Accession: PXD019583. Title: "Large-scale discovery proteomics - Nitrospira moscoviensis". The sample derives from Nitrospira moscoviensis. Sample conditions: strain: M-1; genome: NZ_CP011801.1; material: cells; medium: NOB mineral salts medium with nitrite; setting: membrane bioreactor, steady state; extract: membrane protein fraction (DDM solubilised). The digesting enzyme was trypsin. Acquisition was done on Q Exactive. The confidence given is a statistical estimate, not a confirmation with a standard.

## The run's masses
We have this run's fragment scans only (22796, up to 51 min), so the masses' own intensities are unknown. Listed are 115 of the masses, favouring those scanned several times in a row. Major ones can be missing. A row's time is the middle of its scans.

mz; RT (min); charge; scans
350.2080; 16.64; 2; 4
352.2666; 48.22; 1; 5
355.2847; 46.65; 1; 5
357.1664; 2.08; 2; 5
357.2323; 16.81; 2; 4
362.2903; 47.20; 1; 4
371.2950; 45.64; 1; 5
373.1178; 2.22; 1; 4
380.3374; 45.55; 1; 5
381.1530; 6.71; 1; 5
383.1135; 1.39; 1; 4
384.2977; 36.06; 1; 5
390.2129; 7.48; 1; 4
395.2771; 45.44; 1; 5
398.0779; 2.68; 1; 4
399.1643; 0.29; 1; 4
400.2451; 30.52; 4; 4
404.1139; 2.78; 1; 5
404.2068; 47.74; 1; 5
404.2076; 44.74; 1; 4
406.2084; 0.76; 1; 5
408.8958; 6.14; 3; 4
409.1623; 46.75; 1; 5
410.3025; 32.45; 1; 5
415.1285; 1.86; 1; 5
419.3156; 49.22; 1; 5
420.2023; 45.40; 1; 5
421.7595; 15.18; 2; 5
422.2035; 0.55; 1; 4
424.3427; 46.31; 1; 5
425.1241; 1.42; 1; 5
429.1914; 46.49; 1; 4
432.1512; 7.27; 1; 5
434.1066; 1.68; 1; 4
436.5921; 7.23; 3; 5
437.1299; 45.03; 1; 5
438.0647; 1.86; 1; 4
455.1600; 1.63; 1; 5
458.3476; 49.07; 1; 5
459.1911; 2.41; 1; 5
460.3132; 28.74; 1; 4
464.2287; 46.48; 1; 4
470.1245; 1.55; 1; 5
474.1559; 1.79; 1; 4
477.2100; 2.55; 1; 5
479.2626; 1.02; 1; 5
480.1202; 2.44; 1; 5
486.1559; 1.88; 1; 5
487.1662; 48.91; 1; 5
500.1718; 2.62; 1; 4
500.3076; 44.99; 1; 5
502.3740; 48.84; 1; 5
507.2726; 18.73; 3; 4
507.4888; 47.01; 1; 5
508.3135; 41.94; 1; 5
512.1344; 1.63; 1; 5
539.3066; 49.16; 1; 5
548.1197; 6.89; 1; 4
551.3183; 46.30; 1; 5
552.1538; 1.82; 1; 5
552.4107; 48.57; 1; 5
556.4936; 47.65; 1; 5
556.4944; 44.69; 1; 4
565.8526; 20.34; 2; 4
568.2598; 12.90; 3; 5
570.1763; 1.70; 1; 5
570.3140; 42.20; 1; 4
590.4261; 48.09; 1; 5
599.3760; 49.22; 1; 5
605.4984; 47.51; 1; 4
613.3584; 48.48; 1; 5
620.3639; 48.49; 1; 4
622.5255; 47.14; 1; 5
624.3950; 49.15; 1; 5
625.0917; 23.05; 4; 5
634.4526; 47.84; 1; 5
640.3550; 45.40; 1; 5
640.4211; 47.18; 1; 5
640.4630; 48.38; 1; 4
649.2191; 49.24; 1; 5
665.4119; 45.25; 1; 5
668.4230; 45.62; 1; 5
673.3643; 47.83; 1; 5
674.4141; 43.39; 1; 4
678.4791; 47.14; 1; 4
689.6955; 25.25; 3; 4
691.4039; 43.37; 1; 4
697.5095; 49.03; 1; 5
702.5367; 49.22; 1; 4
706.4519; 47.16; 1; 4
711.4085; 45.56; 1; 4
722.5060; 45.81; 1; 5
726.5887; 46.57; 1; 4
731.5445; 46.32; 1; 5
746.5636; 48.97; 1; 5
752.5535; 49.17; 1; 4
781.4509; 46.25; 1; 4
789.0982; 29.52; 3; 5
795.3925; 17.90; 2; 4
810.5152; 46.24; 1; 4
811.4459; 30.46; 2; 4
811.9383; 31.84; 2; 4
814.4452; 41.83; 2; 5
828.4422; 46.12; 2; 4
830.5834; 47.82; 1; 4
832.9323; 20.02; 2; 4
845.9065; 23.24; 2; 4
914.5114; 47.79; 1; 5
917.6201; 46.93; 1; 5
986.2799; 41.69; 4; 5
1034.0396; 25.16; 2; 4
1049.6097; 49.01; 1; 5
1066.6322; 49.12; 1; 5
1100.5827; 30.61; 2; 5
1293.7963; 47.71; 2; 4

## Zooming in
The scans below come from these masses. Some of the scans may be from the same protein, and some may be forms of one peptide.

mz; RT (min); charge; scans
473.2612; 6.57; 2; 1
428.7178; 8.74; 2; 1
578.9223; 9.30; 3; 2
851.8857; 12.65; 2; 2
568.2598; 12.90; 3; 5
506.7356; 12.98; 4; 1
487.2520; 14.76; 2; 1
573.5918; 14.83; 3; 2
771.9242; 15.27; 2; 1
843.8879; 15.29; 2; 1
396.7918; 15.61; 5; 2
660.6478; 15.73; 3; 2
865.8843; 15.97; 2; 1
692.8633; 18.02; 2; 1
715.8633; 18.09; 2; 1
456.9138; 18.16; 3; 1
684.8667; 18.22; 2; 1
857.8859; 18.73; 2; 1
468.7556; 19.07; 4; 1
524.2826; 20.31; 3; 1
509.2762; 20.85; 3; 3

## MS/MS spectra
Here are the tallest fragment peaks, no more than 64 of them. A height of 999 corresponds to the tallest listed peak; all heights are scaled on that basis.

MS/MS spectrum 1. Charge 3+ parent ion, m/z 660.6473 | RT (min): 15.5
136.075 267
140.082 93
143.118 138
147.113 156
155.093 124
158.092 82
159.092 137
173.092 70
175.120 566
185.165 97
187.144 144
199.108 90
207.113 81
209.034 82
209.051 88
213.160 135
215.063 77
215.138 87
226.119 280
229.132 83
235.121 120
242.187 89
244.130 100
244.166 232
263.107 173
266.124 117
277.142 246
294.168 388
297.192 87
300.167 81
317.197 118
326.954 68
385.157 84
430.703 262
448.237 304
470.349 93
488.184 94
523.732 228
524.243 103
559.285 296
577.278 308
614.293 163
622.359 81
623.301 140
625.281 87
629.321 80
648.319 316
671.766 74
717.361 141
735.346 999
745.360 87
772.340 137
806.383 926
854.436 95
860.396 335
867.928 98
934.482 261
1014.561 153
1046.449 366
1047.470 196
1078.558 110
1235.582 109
Ion assignments: 158.092 = y1-NH3+ | 159.092 = imm. W | 175.120 = y1+ | 207.113 = b3-H2O++ | 229.132 = y2-NH3+ | 244.130 = int. DK | 266.124 = int. HQ | 277.142 = b2-NH3+ | 294.168 = b2+ | 300.167 = y3-NH3+ | 317.197 = y3+ | 430.703 = b6++ | 448.237 = y4+ | 488.184 = int. WDAD | 523.732 = b8++ | 559.285 = b4+ | 577.278 = y5+ | 614.293 = b10-H2O++ | 623.301 = b10++ | 648.319 = y6+ | 735.346 = y7+ | 745.360 = b5+ | 806.383 = y8+ | 860.396 = b6+ | 934.482 = y9+ | 1046.449 = b8+ | 1235.582 = y12+
Best candidate: HRHQWDADKASAEMAAR [99%]
Protein: Putative Outer membrane protein, OmpA/MotB family (NITMOv2_0198, A0A0K2G6R5)

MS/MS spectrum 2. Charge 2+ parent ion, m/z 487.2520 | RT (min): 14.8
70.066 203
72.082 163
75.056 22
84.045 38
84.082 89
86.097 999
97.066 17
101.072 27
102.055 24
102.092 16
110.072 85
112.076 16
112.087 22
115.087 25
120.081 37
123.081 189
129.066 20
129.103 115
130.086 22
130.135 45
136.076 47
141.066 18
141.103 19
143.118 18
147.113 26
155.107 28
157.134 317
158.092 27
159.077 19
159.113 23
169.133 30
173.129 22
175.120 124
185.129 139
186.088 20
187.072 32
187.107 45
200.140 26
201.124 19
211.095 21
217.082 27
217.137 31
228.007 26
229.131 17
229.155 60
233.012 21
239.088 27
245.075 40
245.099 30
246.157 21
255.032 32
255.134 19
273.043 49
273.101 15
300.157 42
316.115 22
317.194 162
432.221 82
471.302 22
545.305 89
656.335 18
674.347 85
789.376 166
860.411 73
Ion assignments: 84.045 = imm. E-H2O | 86.097 = imm. L/I | 102.055 = imm. E | 112.087 = imm. R-NH3 | 157.134 = a2+ | 158.092 = y1-NH3+ | 159.077 = int. AD-CO | 175.120 = y1+ | 185.129 = b2+ | 187.072 = int. AD | 229.131 = y2-NH3+ | 246.157 = y2+ | 300.157 = b3+ | 316.115 = int. ADE | 317.194 = y3+ | 432.221 = y4+ | 545.305 = y5+ | 656.335 = y6-H2O+ | 674.347 = y6+ | 789.376 = y7+ | 860.411 = y8+
Best candidate: LADELDAAR [99%]
Protein: Putative Outer membrane protein, OmpA/MotB family (NITMOv2_0198, A0A0K2G6R5)

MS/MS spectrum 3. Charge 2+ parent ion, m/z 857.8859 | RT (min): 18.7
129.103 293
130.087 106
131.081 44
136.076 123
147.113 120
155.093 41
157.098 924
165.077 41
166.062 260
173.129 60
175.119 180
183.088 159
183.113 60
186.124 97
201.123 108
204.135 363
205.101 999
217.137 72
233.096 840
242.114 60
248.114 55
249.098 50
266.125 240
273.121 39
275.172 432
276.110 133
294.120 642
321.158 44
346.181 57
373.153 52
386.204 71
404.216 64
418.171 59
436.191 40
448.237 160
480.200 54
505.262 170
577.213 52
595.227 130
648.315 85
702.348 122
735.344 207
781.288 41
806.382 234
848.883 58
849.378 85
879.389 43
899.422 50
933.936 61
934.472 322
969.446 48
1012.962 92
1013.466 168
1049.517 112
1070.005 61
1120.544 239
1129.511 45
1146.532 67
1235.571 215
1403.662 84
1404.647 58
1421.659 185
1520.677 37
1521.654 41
Relative to scan 1, the neutral mass is about 265.16 Da lighter. The peaks in common include scan 1's y1+, y4+, y6+, y7+, y8+, y9+ and y12+. Shifted by that mass: scan 1's b4+ to 294.120 (b2+ here), b5+ to 480.200 (b3+ here), b6+ to 595.227 (b4+ here), b8+ to 781.288 (b6+ here).
Ion assignments: 166.062 = b1+ | 175.119 = y1+ | 266.125 = a2+ | 276.110 = b2-H2O+ | 294.120 = b2+ | 373.153 = int. WDA | 386.204 = int. ADKA | 448.237 = y4+ | 480.200 = b3+ | 577.213 = b4-H2O+ | 595.227 = b4+ | 648.315 = y6+ | 735.344 = y7+ | 781.288 = b6+ | 806.382 = y8+ | 848.883 = p-H2O++ | 849.378 = p-NH3++ | 934.472 = y9+ | 1120.544 = y11+ | 1235.571 = y12+ | 1421.659 = y13+
Best candidate: (fo)-HQWDADKASAEMAAR [90%]
Protein: Putative Outer membrane protein, OmpA/MotB family (NITMOv2_0198, A0A0K2G6R5)

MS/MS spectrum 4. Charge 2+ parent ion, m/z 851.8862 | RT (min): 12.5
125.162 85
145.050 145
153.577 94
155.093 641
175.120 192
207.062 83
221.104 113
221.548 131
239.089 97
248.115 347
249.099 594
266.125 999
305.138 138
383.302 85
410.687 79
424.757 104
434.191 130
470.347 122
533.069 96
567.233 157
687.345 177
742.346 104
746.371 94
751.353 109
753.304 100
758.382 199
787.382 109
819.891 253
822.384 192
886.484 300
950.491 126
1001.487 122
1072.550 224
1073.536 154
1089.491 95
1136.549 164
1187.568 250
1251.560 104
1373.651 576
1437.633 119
Ion assignments: 175.120 = y1+ | 248.115 = b2-H2O+ | 249.099 = b2-NH3+ | 266.125 = b2+ | 434.191 = b3-H2O+ | 567.233 = b4+ | 687.345 = y7-CH4SO+ | 751.353 = y7+ | 753.304 = b6+ | 758.382 = y8-CH4SO+ | 819.891 = p-CH4SO++ | 822.384 = y8+ | 886.484 = y9-CH4SO+ | 950.491 = y9+ | 1072.550 = y11-CH4SO+ | 1136.549 = y11+ | 1187.568 = y12-CH4SO+ | 1251.560 = y12+ | 1373.651 = y13-CH4SO+ | 1437.633 = y13+
Best candidate: HQWDADKASAEM(ox)AAR [99%]
Protein: Putative Outer membrane protein, OmpA/MotB family (NITMOv2_0198, A0A0K2G6R5)

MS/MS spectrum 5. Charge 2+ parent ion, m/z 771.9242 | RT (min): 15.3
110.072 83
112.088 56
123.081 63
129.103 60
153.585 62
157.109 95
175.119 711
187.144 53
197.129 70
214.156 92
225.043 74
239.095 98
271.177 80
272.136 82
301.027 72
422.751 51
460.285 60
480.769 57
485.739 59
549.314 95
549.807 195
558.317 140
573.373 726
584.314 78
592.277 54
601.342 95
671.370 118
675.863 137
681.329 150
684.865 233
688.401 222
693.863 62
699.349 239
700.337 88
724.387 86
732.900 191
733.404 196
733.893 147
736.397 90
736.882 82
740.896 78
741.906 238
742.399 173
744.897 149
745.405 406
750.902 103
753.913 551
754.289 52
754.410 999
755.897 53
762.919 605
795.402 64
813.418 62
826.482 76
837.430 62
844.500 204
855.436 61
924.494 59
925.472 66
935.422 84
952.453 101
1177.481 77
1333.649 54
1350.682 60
Ion assignments: 112.088 = imm. R-NH3 | 157.109 = y1-H2O+ | 175.119 = y1+ | 214.156 = a2+ | 271.177 = y2-NH3+ | 272.136 = int. DR | 422.751 = y7++ | 460.285 = y4+ | 485.739 = b8++ | 549.314 = y9-H2O++ | 549.807 = y9-NH3++ | 558.317 = y9++ | 573.373 = y5+ | 584.314 = b5+ | 671.370 = y6-NH3+ | 675.863 = b12-H2O++ | 681.329 = b6-H2O+ | 684.865 = b12++ | 688.401 = y6+ | 699.349 = b6+ | 762.919 = p-H2O++ | 826.482 = y7-H2O+ | 837.430 = b7-H2O+ | 844.500 = y7+ | 855.436 = b7+ | 952.453 = b8-H2O+
Best candidate: QLADRDRDLTALR [99%]
Protein: Putative Outer membrane protein, OmpA/MotB family (NITMOv2_0198, A0A0K2G6R5)

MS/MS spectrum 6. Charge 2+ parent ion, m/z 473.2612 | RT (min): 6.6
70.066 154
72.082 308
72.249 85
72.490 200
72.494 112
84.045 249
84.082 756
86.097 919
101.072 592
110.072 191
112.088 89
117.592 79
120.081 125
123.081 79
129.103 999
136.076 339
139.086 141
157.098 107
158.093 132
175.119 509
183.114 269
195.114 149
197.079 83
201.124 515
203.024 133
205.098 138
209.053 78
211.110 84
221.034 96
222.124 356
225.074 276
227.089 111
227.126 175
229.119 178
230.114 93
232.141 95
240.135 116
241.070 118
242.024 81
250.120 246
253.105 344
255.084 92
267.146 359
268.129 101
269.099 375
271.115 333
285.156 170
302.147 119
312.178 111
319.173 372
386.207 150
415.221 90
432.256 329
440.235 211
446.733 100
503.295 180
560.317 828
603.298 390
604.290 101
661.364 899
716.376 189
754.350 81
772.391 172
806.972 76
Ion assignments: 84.045 = imm. Q-NH3 | 84.082 = imm. K-NH3 | 86.097 = imm. L/I | 101.072 = imm. Q | 112.088 = imm. R-NH3 | 129.103 = a1+ | 157.098 = b1+ | 158.093 = y1-NH3+ | 175.119 = y1+ | 183.114 = int. LS-H2O | 201.124 = int. LS | 230.114 = int. QT | 232.141 = y2+ | 267.146 = b2-H2O+ | 268.129 = b2-NH3+ | 285.156 = b2+ | 302.147 = y3-NH3+ | 319.173 = y3+ | 386.207 = b3+ | 432.256 = y4+ | 503.295 = y5+ | 560.317 = y6+ | 661.364 = y7+ | 772.391 = y8-NH3+
Best candidate: (fo)-KQTGALSGR [90%]
Protein: Putative Outer membrane protein, OmpA/MotB family (NITMOv2_0198, A0A0K2G6R5)

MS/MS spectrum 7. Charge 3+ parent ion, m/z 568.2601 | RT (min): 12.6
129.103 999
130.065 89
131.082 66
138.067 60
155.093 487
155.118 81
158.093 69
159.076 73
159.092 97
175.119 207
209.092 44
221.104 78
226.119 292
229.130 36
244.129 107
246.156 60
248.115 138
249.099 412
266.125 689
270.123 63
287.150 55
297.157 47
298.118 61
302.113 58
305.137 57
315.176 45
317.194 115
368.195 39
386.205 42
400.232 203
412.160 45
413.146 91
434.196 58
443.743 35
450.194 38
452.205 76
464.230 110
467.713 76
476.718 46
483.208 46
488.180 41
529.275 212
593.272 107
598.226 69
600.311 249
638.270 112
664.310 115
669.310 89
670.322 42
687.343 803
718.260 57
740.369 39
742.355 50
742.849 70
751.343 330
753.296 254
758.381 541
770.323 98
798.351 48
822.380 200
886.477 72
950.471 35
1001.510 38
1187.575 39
The same neutral mass as scan 4, at another charge and at about the same time. The peaks in common include scan 4's b2+, b6+, y1+, y7+, y8+ and y9+.
Ion assignments: 158.093 = y1-NH3+ | 159.092 = imm. W | 175.119 = y1+ | 229.130 = y2-NH3+ | 246.156 = y2+ | 248.115 = b2-H2O+ | 249.099 = b2-NH3+ | 266.125 = b2+ | 317.194 = y3+ | 386.205 = int. ADKA | 400.232 = y4-CH4SO+ | 434.196 = b3-H2O+ | 452.205 = b3+ | 464.230 = y4+ | 467.713 = b8-H2O++ | 476.718 = b8++ | 488.180 = int. WDAD | 529.275 = y5-CH4SO+ | 593.272 = y5+ | 600.311 = y6-CH4SO+ | 638.270 = b5+ | 664.310 = y6+ | 687.343 = y7-CH4SO+ | 751.343 = y7+ | 753.296 = b6+ | 758.381 = y8-CH4SO+ | 822.380 = y8+ | 886.477 = y9-CH4SO+ | 950.471 = y9+ | 1187.575 = y12-CH4SO+
Best candidate: HQWDADKASAEM(ox)AAR [99%]
Protein: Putative Outer membrane protein, OmpA/MotB family (NITMOv2_0198, A0A0K2G6R5)

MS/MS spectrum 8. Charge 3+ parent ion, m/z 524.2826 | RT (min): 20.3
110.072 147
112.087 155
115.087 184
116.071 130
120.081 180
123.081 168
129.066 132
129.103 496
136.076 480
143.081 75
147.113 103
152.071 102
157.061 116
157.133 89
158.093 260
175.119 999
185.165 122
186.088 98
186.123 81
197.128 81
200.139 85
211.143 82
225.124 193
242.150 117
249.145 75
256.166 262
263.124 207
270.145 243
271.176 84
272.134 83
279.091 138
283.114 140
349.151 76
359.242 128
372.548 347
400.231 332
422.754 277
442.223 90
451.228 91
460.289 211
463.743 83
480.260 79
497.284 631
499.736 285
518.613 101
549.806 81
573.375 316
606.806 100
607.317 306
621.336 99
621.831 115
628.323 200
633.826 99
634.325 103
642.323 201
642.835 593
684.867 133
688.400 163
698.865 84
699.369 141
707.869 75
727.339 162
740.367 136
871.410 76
Against scan 5, the neutral mass is about 27.99 Da heavier. The peaks in common include scan 5's y1+, y4+, y5+, y6+ and y7++. Moved by the same mass, divided by the ion's charge: that scan's b6+ to 727.339, b8++ to 499.736, b12++ to 698.865.
Ion assignments: 112.087 = imm. R-NH3 | 129.066 = a1+ | 157.061 = b1+ | 158.093 = y1-NH3+ | 175.119 = y1+ | 242.150 = a2+ | 270.145 = b2+ | 271.176 = y2-NH3+ | 272.134 = int. DR | 359.242 = y3+ | 422.754 = y7++ | 442.223 = b7++ | 460.289 = y4+ | 499.736 = b8++ | 518.613 = p-NH3+++ | 549.806 = y9-NH3++ | 573.375 = y5+ | 606.806 = b10++ | 607.317 = y10-NH3++ | 642.323 = b11++ | 642.835 = y11-NH3++ | 688.400 = y6+ | 698.865 = b12++ | 699.369 = b12++ iso1 | 727.339 = b6+
Best candidate: (fo)-QLADRDRDLTALR [85%]
Protein: Putative Outer membrane protein, OmpA/MotB family (NITMOv2_0198, A0A0K2G6R5)

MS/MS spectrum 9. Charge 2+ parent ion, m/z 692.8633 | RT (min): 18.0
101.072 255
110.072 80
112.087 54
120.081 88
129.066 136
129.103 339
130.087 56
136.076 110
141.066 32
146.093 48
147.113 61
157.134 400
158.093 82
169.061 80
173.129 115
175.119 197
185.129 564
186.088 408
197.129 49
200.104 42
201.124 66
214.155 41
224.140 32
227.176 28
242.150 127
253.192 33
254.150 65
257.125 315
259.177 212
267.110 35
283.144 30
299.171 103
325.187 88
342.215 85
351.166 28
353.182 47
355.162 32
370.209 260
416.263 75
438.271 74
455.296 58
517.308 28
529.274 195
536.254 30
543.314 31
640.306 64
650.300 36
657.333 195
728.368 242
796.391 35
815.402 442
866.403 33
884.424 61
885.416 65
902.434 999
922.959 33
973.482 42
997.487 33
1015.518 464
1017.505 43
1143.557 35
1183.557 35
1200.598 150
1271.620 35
Ion assignments: 101.072 = imm. Q | 112.087 = imm. R-NH3 | 129.066 = int. AG | 157.134 = a2+ | 158.093 = y1-NH3+ | 173.129 = int. LS-CO | 175.119 = y1+ | 185.129 = b2+ | 186.088 = int. GQ | 200.104 = int. AQ | 201.124 = int. LS | 214.155 = a3+ | 224.140 = b3-H2O+ | 242.150 = b3+ | 257.125 = int. AGQ | 299.171 = int. GQL | 342.215 = a4+ | 353.182 = b4-NH3+ | 355.162 = int. GD(-h2o)LS | 370.209 = b4+ | 529.274 = y5+ | 640.306 = y6-NH3+ | 657.333 = y6+ | 728.368 = y7+ | 815.402 = y8+ | 884.424 = y9-H2O+ | 885.416 = y9-NH3+ | 902.434 = y9+ | 1015.518 = y10+ | 1200.598 = y12+
Best candidate: LAGQLSSAQGD(-h2o)LSR [70%] / LAGQLSSAQGDLS(-h2o)R [20%]
The fragments leave the site open.
Protein: Putative Outer membrane protein, OmpA/MotB family (NITMOv2_0198, A0A0K2G6R5)

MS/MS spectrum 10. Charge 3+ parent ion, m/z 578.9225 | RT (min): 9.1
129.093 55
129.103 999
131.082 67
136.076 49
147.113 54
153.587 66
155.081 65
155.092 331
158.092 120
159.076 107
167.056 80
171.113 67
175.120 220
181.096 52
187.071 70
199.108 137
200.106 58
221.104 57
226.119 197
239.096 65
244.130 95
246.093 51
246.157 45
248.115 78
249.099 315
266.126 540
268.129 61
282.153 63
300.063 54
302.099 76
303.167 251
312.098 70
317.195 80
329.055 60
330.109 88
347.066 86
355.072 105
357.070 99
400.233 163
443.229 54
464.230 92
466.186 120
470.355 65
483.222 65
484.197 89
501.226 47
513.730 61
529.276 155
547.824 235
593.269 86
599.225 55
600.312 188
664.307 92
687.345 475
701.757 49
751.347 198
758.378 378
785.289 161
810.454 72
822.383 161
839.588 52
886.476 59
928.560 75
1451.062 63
Against scan 7, the neutral mass is about 31.99 Da heavier. Shared peaks include that scan's y1+, y2+, y3+, y4+, y5+, y6+, y7+ and y8+. Shifted by that mass: that scan's b3+ to 484.197, b6+ to 785.289.
Ion assignments: 158.092 = y1-NH3+ | 175.120 = y1+ | 246.157 = y2+ | 248.115 = b2-H2O+ | 249.099 = b2-NH3+ | 266.126 = b2+ | 302.099 = int. DAD | 317.195 = y3+ | 400.233 = y4-CH4SO+ | 464.230 = y4+ | 466.186 = b3-H2O+ | 484.197 = b3+ | 529.276 = y5-CH4SO+ | 593.269 = y5+ | 599.225 = b4+ | 600.312 = y6-CH4SO+ | 664.307 = y6+ | 687.345 = y7-CH4SO+ | 751.347 = y7+ | 758.378 = y8-CH4SO+ | 785.289 = b6+ | 822.383 = y8+ | 886.476 = y9-CH4SO+
Best candidate: HQW(diox)DADKASAEM(ox)AAR [90%]
Protein: Putative Outer membrane protein, OmpA/MotB family (NITMOv2_0198, A0A0K2G6R5)

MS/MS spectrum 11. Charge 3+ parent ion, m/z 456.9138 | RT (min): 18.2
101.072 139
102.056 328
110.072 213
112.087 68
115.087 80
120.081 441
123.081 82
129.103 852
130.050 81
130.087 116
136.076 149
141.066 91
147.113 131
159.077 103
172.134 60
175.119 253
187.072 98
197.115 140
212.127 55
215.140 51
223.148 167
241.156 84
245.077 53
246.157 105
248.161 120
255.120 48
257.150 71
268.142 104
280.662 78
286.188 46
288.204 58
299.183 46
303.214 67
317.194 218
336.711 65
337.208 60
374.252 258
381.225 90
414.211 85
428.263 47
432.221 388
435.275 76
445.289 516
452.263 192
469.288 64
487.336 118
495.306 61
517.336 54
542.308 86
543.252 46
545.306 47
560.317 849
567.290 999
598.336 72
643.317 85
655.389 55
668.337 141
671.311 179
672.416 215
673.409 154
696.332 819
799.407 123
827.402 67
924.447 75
Ion assignments: 101.072 = imm. Q | 102.056 = imm. E | 112.087 = imm. R-NH3 | 129.103 = y1-H2O+ | 130.087 = y1-NH3+ | 147.113 = y1+ | 159.077 = int. AD-CO | 187.072 = int. AD | 223.148 = y4++ | 245.077 = int. DE | 268.142 = b2+ | 280.662 = y5++ | 286.188 = y2-NH3+ | 299.183 = int. AAR | 303.214 = y2+ | 337.208 = y6++ | 374.252 = y3+ | 381.225 = b3+ | 414.211 = int. DAAR | 428.263 = y4-NH3+ | 445.289 = y4+ | 452.263 = b4+ | 542.308 = y5-H2O+ | 560.317 = y5+ | 567.290 = b5+ | 655.389 = y6-H2O+ | 668.337 = a6+ | 696.332 = b6+ | 924.447 = b8+
Best candidate: (pyro)-QRLADELDAARK [99%]
Protein: Putative Outer membrane protein, OmpA/MotB family (NITMOv2_0198, A0A0K2G6R5)

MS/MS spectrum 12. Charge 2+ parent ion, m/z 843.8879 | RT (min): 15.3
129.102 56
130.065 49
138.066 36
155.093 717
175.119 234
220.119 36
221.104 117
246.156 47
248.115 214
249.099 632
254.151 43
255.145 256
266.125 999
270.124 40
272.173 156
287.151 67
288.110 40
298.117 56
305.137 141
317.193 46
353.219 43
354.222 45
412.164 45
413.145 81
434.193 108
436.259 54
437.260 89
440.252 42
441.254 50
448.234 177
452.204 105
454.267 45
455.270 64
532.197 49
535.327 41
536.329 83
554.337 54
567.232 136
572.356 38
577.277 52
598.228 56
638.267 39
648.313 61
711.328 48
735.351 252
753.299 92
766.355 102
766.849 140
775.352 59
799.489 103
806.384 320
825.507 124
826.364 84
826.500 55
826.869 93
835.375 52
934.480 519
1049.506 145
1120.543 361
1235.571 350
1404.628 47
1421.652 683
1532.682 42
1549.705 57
Against scan 4, this peptide measures about 16.00 Da lighter. Shared peaks include that scan's b2+, b4+, b6+ and y1+. Moved by the same mass: scan 4's y7+ to 735.351, y8+ to 806.384, y9+ to 934.480, y11+ to 1120.543, y12+ to 1235.571.
Ion assignments: 175.119 = y1+ | 246.156 = y2+ | 248.115 = b2-H2O+ | 249.099 = b2-NH3+ | 266.125 = b2+ | 317.193 = y3+ | 434.193 = b3-H2O+ | 448.234 = y4+ | 452.204 = b3+ | 567.232 = b4+ | 577.277 = y5+ | 638.267 = b5+ | 648.313 = y6+ | 711.328 = y13++ | 735.351 = y7+ | 753.299 = b6+ | 766.355 = y14-H2O++ | 766.849 = y14-NH3++ | 775.352 = y14++ | 806.384 = y8+ | 835.375 = p-NH3++ | 934.480 = y9+ | 1049.506 = y10+ | 1120.543 = y11+ | 1235.571 = y12+ | 1404.628 = y13-NH3+ | 1421.652 = y13+ | 1532.682 = y14-NH3+ | 1549.705 = y14+
Best candidate: HQWDADKASAEMAAR [99%]
Protein: Putative Outer membrane protein, OmpA/MotB family (NITMOv2_0198, A0A0K2G6R5)

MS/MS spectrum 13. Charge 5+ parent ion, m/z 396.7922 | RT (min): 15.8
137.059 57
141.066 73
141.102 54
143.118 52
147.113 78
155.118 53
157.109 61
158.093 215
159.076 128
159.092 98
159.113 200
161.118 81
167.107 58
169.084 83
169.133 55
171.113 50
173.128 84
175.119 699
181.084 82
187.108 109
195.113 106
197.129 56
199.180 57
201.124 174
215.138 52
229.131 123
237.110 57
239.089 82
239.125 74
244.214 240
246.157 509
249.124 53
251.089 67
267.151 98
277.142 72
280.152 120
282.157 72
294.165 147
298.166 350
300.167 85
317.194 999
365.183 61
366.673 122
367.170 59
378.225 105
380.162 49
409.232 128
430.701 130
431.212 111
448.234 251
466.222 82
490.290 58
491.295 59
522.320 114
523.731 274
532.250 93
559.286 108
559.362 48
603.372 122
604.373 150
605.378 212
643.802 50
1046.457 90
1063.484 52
The same neutral mass as scan 1, in a different charge state and at about the same time. The peaks in common include that scan's b2+, b4+, b6++, b8+, b8++, y1+, y3+ and y4+.
Ion assignments: 141.066 = int. AS-H2O | 157.109 = y1-H2O+ | 158.093 = y1-NH3+ | 159.076 = int. AS | 159.092 = imm. W | 175.119 = y1+ | 229.131 = y2-NH3+ | 246.157 = y2+ | 249.124 = b5+++ | 277.142 = b2-NH3+ | 294.165 = b2+ | 300.167 = y3-NH3+ | 317.194 = y3+ | 430.701 = b6++ | 431.212 = y4-NH3+ | 448.234 = y4+ | 466.222 = b7++ | 523.731 = b8++ | 559.286 = b4+ | 1046.457 = b8+
Best candidate: HRHQWDADKASAEMAAR [99%]
Protein: Putative Outer membrane protein, OmpA/MotB family (NITMOv2_0198, A0A0K2G6R5)

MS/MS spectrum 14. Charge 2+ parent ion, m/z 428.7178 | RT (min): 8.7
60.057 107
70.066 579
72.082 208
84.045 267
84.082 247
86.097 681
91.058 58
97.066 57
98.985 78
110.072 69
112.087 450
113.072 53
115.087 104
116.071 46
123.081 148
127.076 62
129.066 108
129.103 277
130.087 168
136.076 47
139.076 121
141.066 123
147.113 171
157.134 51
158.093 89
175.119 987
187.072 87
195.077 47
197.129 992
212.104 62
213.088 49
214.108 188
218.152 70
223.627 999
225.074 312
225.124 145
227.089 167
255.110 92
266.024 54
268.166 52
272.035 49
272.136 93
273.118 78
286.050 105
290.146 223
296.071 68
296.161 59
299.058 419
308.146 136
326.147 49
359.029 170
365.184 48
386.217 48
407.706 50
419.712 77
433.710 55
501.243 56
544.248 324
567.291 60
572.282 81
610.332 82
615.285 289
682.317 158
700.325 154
Ion assignments: 84.045 = a1+ | 86.097 = imm. L/I | 112.087 = imm. R-NH3 | 158.093 = y1-NH3+ | 175.119 = y1+ | 187.072 = int. AD | 197.129 = a2+ | 225.124 = b2+ | 268.166 = a3+ | 272.136 = y2-H2O+ | 273.118 = y2-NH3+ | 290.146 = y2+ | 296.161 = b3+ | 308.146 = y5-NH3++ | 419.712 = p-H2O++ | 544.248 = y4-NH3+ | 567.291 = b5+ | 615.285 = y5-NH3+ | 682.317 = b6+
Best candidate: (pyro)-QLADRDR [90%]
Protein: Putative Outer membrane protein, OmpA/MotB family (NITMOv2_0198, A0A0K2G6R5)

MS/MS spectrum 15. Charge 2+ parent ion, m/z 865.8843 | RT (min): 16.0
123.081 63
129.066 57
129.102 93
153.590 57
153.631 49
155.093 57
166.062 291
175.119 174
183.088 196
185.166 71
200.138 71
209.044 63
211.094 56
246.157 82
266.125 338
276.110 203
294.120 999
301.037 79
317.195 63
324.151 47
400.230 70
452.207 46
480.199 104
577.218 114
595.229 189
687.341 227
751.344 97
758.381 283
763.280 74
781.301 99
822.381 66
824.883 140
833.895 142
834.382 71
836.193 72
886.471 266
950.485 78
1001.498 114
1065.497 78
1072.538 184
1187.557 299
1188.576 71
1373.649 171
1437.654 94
Relative to scan 3, this peptide measures about 16.00 Da heavier. The peaks in common include that scan's b1+, b2+, b3+, b4+, b6+ and y1+. Moved by the same mass: scan 3's y7+ to 751.344, y8+ to 822.381, y9+ to 950.485, y13+ to 1437.654.
Ion assignments: 166.062 = b1+ | 175.119 = y1+ | 200.138 = int. KA | 246.157 = y2+ | 266.125 = a2+ | 276.110 = b2-H2O+ | 294.120 = b2+ | 317.195 = y3+ | 400.230 = y4-CH4SO+ | 452.207 = a3+ | 480.199 = b3+ | 577.218 = b4-H2O+ | 595.229 = b4+ | 687.341 = y7-CH4SO+ | 751.344 = y7+ | 758.381 = y8-CH4SO+ | 763.280 = b6-H2O+ | 781.301 = b6+ | 822.381 = y8+ | 950.485 = y9+ | 1065.497 = y10+ | 1072.538 = y11-CH4SO+ | 1373.649 = y13-CH4SO+ | 1437.654 = y13+
Best candidate: (fo)-HQWDADKASAEM(ox)AAR [90%]
Protein: Putative Outer membrane protein, OmpA/MotB family (NITMOv2_0198, A0A0K2G6R5)

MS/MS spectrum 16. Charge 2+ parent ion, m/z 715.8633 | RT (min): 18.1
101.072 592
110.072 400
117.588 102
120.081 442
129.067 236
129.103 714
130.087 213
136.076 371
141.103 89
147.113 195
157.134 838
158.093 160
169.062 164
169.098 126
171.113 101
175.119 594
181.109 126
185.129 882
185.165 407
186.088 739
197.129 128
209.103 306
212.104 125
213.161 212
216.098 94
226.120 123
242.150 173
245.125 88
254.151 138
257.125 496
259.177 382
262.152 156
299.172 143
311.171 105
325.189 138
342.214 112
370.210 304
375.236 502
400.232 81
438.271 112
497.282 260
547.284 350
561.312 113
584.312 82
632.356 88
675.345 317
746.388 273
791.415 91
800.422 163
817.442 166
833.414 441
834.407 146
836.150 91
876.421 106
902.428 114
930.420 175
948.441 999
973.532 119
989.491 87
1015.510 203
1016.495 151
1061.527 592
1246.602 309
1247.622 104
Ion assignments: 101.072 = imm. Q | 129.067 = int. AG | 157.134 = a2+ | 158.093 = y1-NH3+ | 175.119 = y1+ | 185.129 = b2+ | 186.088 = int. GQ | 242.150 = b3+ | 245.125 = y2-NH3+ | 257.125 = int. AGQ | 262.152 = y2+ | 299.172 = int. GQL | 342.214 = a4+ | 370.210 = b4+ | 375.236 = y3+ | 547.284 = y5+ | 675.345 = y6+ | 746.388 = y7+ | 833.414 = y8+ | 948.441 = y9+ | 1061.527 = y10+ | 1246.602 = y12+
Best candidate: LAGQLS(fo)SAQGDLSR [90%]
Protein: Putative Outer membrane protein, OmpA/MotB family (NITMOv2_0198, A0A0K2G6R5)

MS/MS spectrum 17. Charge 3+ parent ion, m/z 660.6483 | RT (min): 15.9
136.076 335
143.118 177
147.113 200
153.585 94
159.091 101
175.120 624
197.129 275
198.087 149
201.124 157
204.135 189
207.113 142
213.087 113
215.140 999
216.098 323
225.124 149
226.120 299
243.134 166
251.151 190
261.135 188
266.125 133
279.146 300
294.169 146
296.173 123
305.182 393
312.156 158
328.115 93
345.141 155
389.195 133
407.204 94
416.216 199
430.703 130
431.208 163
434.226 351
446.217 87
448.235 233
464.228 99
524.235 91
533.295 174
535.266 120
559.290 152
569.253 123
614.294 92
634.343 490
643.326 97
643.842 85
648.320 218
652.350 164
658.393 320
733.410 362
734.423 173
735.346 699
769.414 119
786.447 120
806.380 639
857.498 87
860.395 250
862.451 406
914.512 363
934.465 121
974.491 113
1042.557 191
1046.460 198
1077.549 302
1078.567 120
Same neutral mass as scan 13, in a different charge state and at about the same time. Recurring here: that scan's b2+, b4+, b6++, b8+, y1+ and y4+.
Ion assignments: 159.091 = imm. W | 175.120 = y1+ | 207.113 = b3-H2O++ | 294.169 = b2+ | 430.703 = b6++ | 431.208 = y4-NH3+ | 448.235 = y4+ | 559.290 = b4+ | 614.294 = b10-H2O++ | 648.320 = y6+ | 735.346 = y7+ | 806.380 = y8+ | 860.395 = b6+ | 934.465 = y9+ | 1046.460 = b8+
Best candidate: HRHQWDADKASAEMAAR [99%]
Protein: Putative Outer membrane protein, OmpA/MotB family (NITMOv2_0198, A0A0K2G6R5)

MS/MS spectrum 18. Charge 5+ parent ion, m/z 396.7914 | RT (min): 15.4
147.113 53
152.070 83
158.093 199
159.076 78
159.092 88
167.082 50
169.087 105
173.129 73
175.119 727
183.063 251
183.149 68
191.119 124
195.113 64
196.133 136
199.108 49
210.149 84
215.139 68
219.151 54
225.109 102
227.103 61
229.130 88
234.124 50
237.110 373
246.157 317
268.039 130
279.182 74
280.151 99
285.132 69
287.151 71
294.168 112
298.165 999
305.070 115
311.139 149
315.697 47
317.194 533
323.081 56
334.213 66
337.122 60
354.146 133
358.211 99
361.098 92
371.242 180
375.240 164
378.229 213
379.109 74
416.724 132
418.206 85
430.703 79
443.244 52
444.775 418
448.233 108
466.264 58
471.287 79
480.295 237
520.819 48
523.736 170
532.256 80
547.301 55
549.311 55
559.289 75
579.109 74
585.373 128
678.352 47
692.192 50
Same neutral mass as scan 1, in a different charge state and at about the same time. Shared peaks include that scan's b2+, b4+, b6++, b8++, y1+, y3+ and y4+.
Ion assignments: 158.093 = y1-NH3+ | 159.092 = imm. W | 175.119 = y1+ | 229.130 = y2-NH3+ | 246.157 = y2+ | 280.151 = b4++ | 294.168 = b2+ | 317.194 = y3+ | 358.211 = int. KASA | 430.703 = b6++ | 448.233 = y4+ | 523.736 = b8++ | 559.289 = b4+
Best candidate: HRHQWDADKASAEMAAR [99%]
Protein: Putative Outer membrane protein, OmpA/MotB family (NITMOv2_0198, A0A0K2G6R5)

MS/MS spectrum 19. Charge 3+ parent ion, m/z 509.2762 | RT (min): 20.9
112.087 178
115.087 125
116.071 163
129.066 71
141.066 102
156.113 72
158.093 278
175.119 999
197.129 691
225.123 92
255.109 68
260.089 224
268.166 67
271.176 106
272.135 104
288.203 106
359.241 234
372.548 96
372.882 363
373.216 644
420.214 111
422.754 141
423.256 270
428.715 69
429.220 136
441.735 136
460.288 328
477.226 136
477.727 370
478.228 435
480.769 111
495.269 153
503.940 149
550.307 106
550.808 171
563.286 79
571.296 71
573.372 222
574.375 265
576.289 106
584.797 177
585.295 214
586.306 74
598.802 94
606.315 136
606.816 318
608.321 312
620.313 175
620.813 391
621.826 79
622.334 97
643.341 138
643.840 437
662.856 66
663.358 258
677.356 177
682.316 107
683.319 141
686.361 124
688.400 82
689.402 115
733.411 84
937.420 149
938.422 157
Relative to scan 5, this peptide measures about 17.03 Da lighter. Shared peaks include that scan's y1+, y4+, y5+, y6+ and y7++. Moved by the same mass, divided by the ion's charge: scan 5's b6+ to 682.316, b8++ to 477.226.
Ion assignments: 112.087 = imm. R-NH3 | 158.093 = y1-NH3+ | 175.119 = y1+ | 197.129 = a2+ | 225.123 = b2+ | 268.166 = a3+ | 271.176 = y2-NH3+ | 288.203 = y2+ | 359.241 = y3+ | 422.754 = y7++ | 460.288 = y4+ | 477.226 = b8++ | 573.372 = y5+ | 682.316 = b6+ | 688.400 = y6+
Best candidate: (pyro)-QLADRDRDLTALR [99%]
Protein: Putative Outer membrane protein, OmpA/MotB family (NITMOv2_0198, A0A0K2G6R5)

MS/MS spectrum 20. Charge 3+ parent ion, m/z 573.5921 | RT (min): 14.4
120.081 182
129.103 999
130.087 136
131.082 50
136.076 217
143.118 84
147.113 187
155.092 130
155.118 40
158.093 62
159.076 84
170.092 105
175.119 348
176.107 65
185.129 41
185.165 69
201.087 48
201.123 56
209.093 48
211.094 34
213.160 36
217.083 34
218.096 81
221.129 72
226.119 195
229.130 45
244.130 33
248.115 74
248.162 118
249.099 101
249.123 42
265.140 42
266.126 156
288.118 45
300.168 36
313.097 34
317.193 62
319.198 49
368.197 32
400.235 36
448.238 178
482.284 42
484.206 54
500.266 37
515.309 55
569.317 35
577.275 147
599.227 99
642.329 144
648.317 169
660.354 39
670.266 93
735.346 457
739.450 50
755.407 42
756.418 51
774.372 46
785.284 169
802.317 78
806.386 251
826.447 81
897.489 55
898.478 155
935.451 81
Against scan 10, this peptide measures about 15.99 Da lighter. Recurring here: scan 10's b2+, b4+, b6+, y1+ and y3+. Shifted by that mass: that scan's y4+ to 448.238, y5+ to 577.275, y6+ to 648.317, y7+ to 735.346, y8+ to 806.386.
Ion assignments: 158.093 = y1-NH3+ | 175.119 = y1+ | 229.130 = y2-NH3+ | 248.115 = b2-H2O+ | 249.099 = b2-NH3+ | 266.126 = b2+ | 288.118 = int. SAE | 300.168 = y3-NH3+ | 317.193 = y3+ | 448.238 = y4+ | 484.206 = b8-NH3++ | 577.275 = y5+ | 599.227 = b4+ | 648.317 = y6+ | 670.266 = b5+ | 735.346 = y7+ | 785.284 = b6+ | 806.386 = y8+
Best candidate: HQW(diox)DADKASAEMAAR [90%]
Protein: Putative Outer membrane protein, OmpA/MotB family (NITMOv2_0198, A0A0K2G6R5)

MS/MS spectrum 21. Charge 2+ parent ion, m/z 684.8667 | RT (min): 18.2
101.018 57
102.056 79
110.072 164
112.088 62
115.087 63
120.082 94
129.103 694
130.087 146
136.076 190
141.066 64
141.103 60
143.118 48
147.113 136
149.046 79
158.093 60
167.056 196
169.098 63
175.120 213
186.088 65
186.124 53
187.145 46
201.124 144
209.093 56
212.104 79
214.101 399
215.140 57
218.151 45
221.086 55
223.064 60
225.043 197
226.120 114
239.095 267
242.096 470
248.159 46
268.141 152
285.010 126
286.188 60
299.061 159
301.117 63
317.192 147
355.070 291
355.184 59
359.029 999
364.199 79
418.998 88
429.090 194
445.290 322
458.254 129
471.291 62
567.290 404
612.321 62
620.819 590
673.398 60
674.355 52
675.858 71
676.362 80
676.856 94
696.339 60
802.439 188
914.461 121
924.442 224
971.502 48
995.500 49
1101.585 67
Same neutral mass as scan 11, in a different charge state and at about the same time. The peaks in common include that scan's b2+, b5+, b6+, b8+, y1+ and y4+.
Ion assignments: 102.056 = imm. E | 112.088 = imm. R-NH3 | 129.103 = y1-H2O+ | 130.087 = y1-NH3+ | 147.113 = y1+ | 268.141 = b2+ | 286.188 = y2-NH3+ | 364.199 = b3-NH3+ | 445.290 = y4+ | 567.290 = b5+ | 673.398 = y6+ | 675.858 = p-H2O++ | 676.362 = p-NH3++ | 696.339 = b6+ | 802.439 = y7+ | 924.442 = b8+ | 1101.585 = y10+
Best candidate: (pyro)-QRLADELDAARK [90%]
Protein: Putative Outer membrane protein, OmpA/MotB family (NITMOv2_0198, A0A0K2G6R5)

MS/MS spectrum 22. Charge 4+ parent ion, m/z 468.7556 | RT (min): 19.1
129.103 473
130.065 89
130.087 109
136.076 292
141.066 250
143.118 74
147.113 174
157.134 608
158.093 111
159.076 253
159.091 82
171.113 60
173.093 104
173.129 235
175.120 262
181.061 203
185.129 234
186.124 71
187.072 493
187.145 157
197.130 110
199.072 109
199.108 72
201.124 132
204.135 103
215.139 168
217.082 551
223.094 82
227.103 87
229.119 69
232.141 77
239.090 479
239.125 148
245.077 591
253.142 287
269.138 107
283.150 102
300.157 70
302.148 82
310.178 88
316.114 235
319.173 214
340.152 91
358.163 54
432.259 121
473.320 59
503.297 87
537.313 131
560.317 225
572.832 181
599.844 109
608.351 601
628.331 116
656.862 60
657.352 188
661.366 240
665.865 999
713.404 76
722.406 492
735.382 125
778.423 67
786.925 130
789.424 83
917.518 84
Against scan 2, the neutral mass is about 898.50 Da heavier. Recurring here: scan 2's b2+, b3+ and y1+.
Ion assignments: 141.066 = int. TG-H2O | 157.134 = a2+ | 158.093 = y1-NH3+ | 159.076 = int. TG | 173.129 = int. LS-CO | 175.120 = y1+ | 185.129 = b2+ | 187.072 = int. AD | 201.124 = int. LS | 217.082 = int. DE-CO | 229.119 = int. LD | 232.141 = y2+ | 245.077 = int. DE | 300.157 = b3+ | 302.148 = y3-NH3+ | 316.114 = int. ADE | 319.173 = y3+ | 340.152 = int. DEL-H2O | 358.163 = int. DEL | 432.259 = y4+ | 503.297 = y5+ | 537.313 = y10++ | 560.317 = y6+ | 572.832 = y11++ | 599.844 = y12-NH3++ | 608.351 = y12++ | 656.862 = y13-H2O++ | 657.352 = y13-NH3++ | 661.366 = y7+ | 665.865 = y13++ | 713.404 = y14-H2O++ | 722.406 = y14++ | 786.925 = y15++ | 789.424 = y8+ | 917.518 = y9+
Best candidate: LADELDAARKQTGALSGR [99%]
Protein: Putative Outer membrane protein, OmpA/MotB family (NITMOv2_0198, A0A0K2G6R5)

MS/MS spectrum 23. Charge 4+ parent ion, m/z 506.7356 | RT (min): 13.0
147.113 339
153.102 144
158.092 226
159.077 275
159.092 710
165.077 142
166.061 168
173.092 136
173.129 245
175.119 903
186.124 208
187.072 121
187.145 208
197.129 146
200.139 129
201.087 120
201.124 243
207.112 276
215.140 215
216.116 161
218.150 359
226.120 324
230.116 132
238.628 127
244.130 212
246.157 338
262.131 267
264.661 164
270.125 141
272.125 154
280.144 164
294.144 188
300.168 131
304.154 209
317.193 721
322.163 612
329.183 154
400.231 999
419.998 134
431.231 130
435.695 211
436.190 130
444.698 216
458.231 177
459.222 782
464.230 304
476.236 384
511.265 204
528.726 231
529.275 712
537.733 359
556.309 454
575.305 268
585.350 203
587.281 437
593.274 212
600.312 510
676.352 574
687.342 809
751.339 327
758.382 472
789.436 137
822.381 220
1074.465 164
Relative to scan 15, this peptide measures about 293.16 Da heavier. Recurring here: that scan's b1+, y1+, y2+, y3+, y7+ and y8+. Shifted by that mass: that scan's b2+ to 587.281 (b4+ here).
Ion assignments: 158.092 = y1-NH3+ | 159.077 = int. AS | 159.092 = imm. W | 166.061 = b1+ | 173.092 = int. AE-CO | 175.119 = y1+ | 187.072 = int. DA | 200.139 = int. KA | 201.087 = int. AE | 230.116 = b3++ | 244.130 = int. DK | 246.157 = y2+ | 294.144 = b4++ | 300.168 = y3-NH3+ | 304.154 = b2-H2O+ | 317.193 = y3+ | 322.163 = b2+ | 400.231 = y4-CH4SO+ | 431.231 = a3+ | 435.695 = b6-H2O++ | 444.698 = b6++ | 459.222 = b3+ | 464.230 = y4+ | 528.726 = b8-H2O++ | 529.275 = y5-CH4SO+ | 537.733 = b8++ | 587.281 = b4+ | 593.274 = y5+ | 600.312 = y6-CH4SO+ | 687.342 = y7-CH4SO+ | 751.339 = y7+ | 758.382 = y8-CH4SO+ | 822.381 = y8+
Best candidate: (fo)-HRHQWDADKASAEM(ox)AAR [90%]
Protein: Putative Outer membrane protein, OmpA/MotB family (NITMOv2_0198, A0A0K2G6R5)

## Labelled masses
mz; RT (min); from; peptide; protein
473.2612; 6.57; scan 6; (fo)-KQTGALSGR; Putative Outer membrane protein, OmpA/MotB family (A0A0K2G6R5)
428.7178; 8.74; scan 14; (pyro)-QLADRDR; Putative Outer membrane protein, OmpA/MotB family (A0A0K2G6R5)
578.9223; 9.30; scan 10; HQW(diox)DADKASAEM(ox)AAR; Putative Outer membrane protein, OmpA/MotB family (A0A0K2G6R5)
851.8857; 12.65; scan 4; HQWDADKASAEM(ox)AAR; Putative Outer membrane protein, OmpA/MotB family (A0A0K2G6R5)
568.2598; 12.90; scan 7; HQWDADKASAEM(ox)AAR; Putative Outer membrane protein, OmpA/MotB family (A0A0K2G6R5)
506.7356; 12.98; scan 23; (fo)-HRHQWDADKASAEM(ox)AAR; Putative Outer membrane protein, OmpA/MotB family (A0A0K2G6R5)
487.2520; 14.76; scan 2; LADELDAAR; Putative Outer membrane protein, OmpA/MotB family (A0A0K2G6R5)
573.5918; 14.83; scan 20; HQW(diox)DADKASAEMAAR; Putative Outer membrane protein, OmpA/MotB family (A0A0K2G6R5)
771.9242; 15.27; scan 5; QLADRDRDLTALR; Putative Outer membrane protein, OmpA/MotB family (A0A0K2G6R5)
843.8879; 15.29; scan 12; HQWDADKASAEMAAR; Putative Outer membrane protein, OmpA/MotB family (A0A0K2G6R5)
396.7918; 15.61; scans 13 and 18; HRHQWDADKASAEMAAR; Putative Outer membrane protein, OmpA/MotB family (A0A0K2G6R5)
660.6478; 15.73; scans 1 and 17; HRHQWDADKASAEMAAR; Putative Outer membrane protein, OmpA/MotB family (A0A0K2G6R5)
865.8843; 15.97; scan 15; (fo)-HQWDADKASAEM(ox)AAR; Putative Outer membrane protein, OmpA/MotB family (A0A0K2G6R5)
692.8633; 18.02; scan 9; LAGQLSSAQGD(-h2o)LSR (site uncertain); Putative Outer membrane protein, OmpA/MotB family (A0A0K2G6R5)
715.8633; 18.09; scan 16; LAGQLS(fo)SAQGDLSR; Putative Outer membrane protein, OmpA/MotB family (A0A0K2G6R5)
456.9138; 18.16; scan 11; (pyro)-QRLADELDAARK; Putative Outer membrane protein, OmpA/MotB family (A0A0K2G6R5)
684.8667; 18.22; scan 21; (pyro)-QRLADELDAARK; Putative Outer membrane protein, OmpA/MotB family (A0A0K2G6R5)
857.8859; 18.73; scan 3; (fo)-HQWDADKASAEMAAR; Putative Outer membrane protein, OmpA/MotB family (A0A0K2G6R5)
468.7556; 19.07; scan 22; LADELDAARKQTGALSGR; Putative Outer membrane protein, OmpA/MotB family (A0A0K2G6R5)
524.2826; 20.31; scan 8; (fo)-QLADRDRDLTALR; Putative Outer membrane protein, OmpA/MotB family (A0A0K2G6R5)
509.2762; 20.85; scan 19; (pyro)-QLADRDRDLTALR; Putative Outer membrane protein, OmpA/MotB family (A0A0K2G6R5)

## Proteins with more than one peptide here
- Scans 1, 2, 3, 4, 5, 6, 7, 8, 9, 10, 11, 12, 13, 14, 15, 16, 17, 18, 19, 20, 21, 22 and 23: 9 peptides of Putative Outer membrane protein, OmpA/MotB family (NITMOv2_0198, A0A0K2G6R5). These scans cover residues 37-53, 62-81, 88-100 and 109-122 of its 415 residues.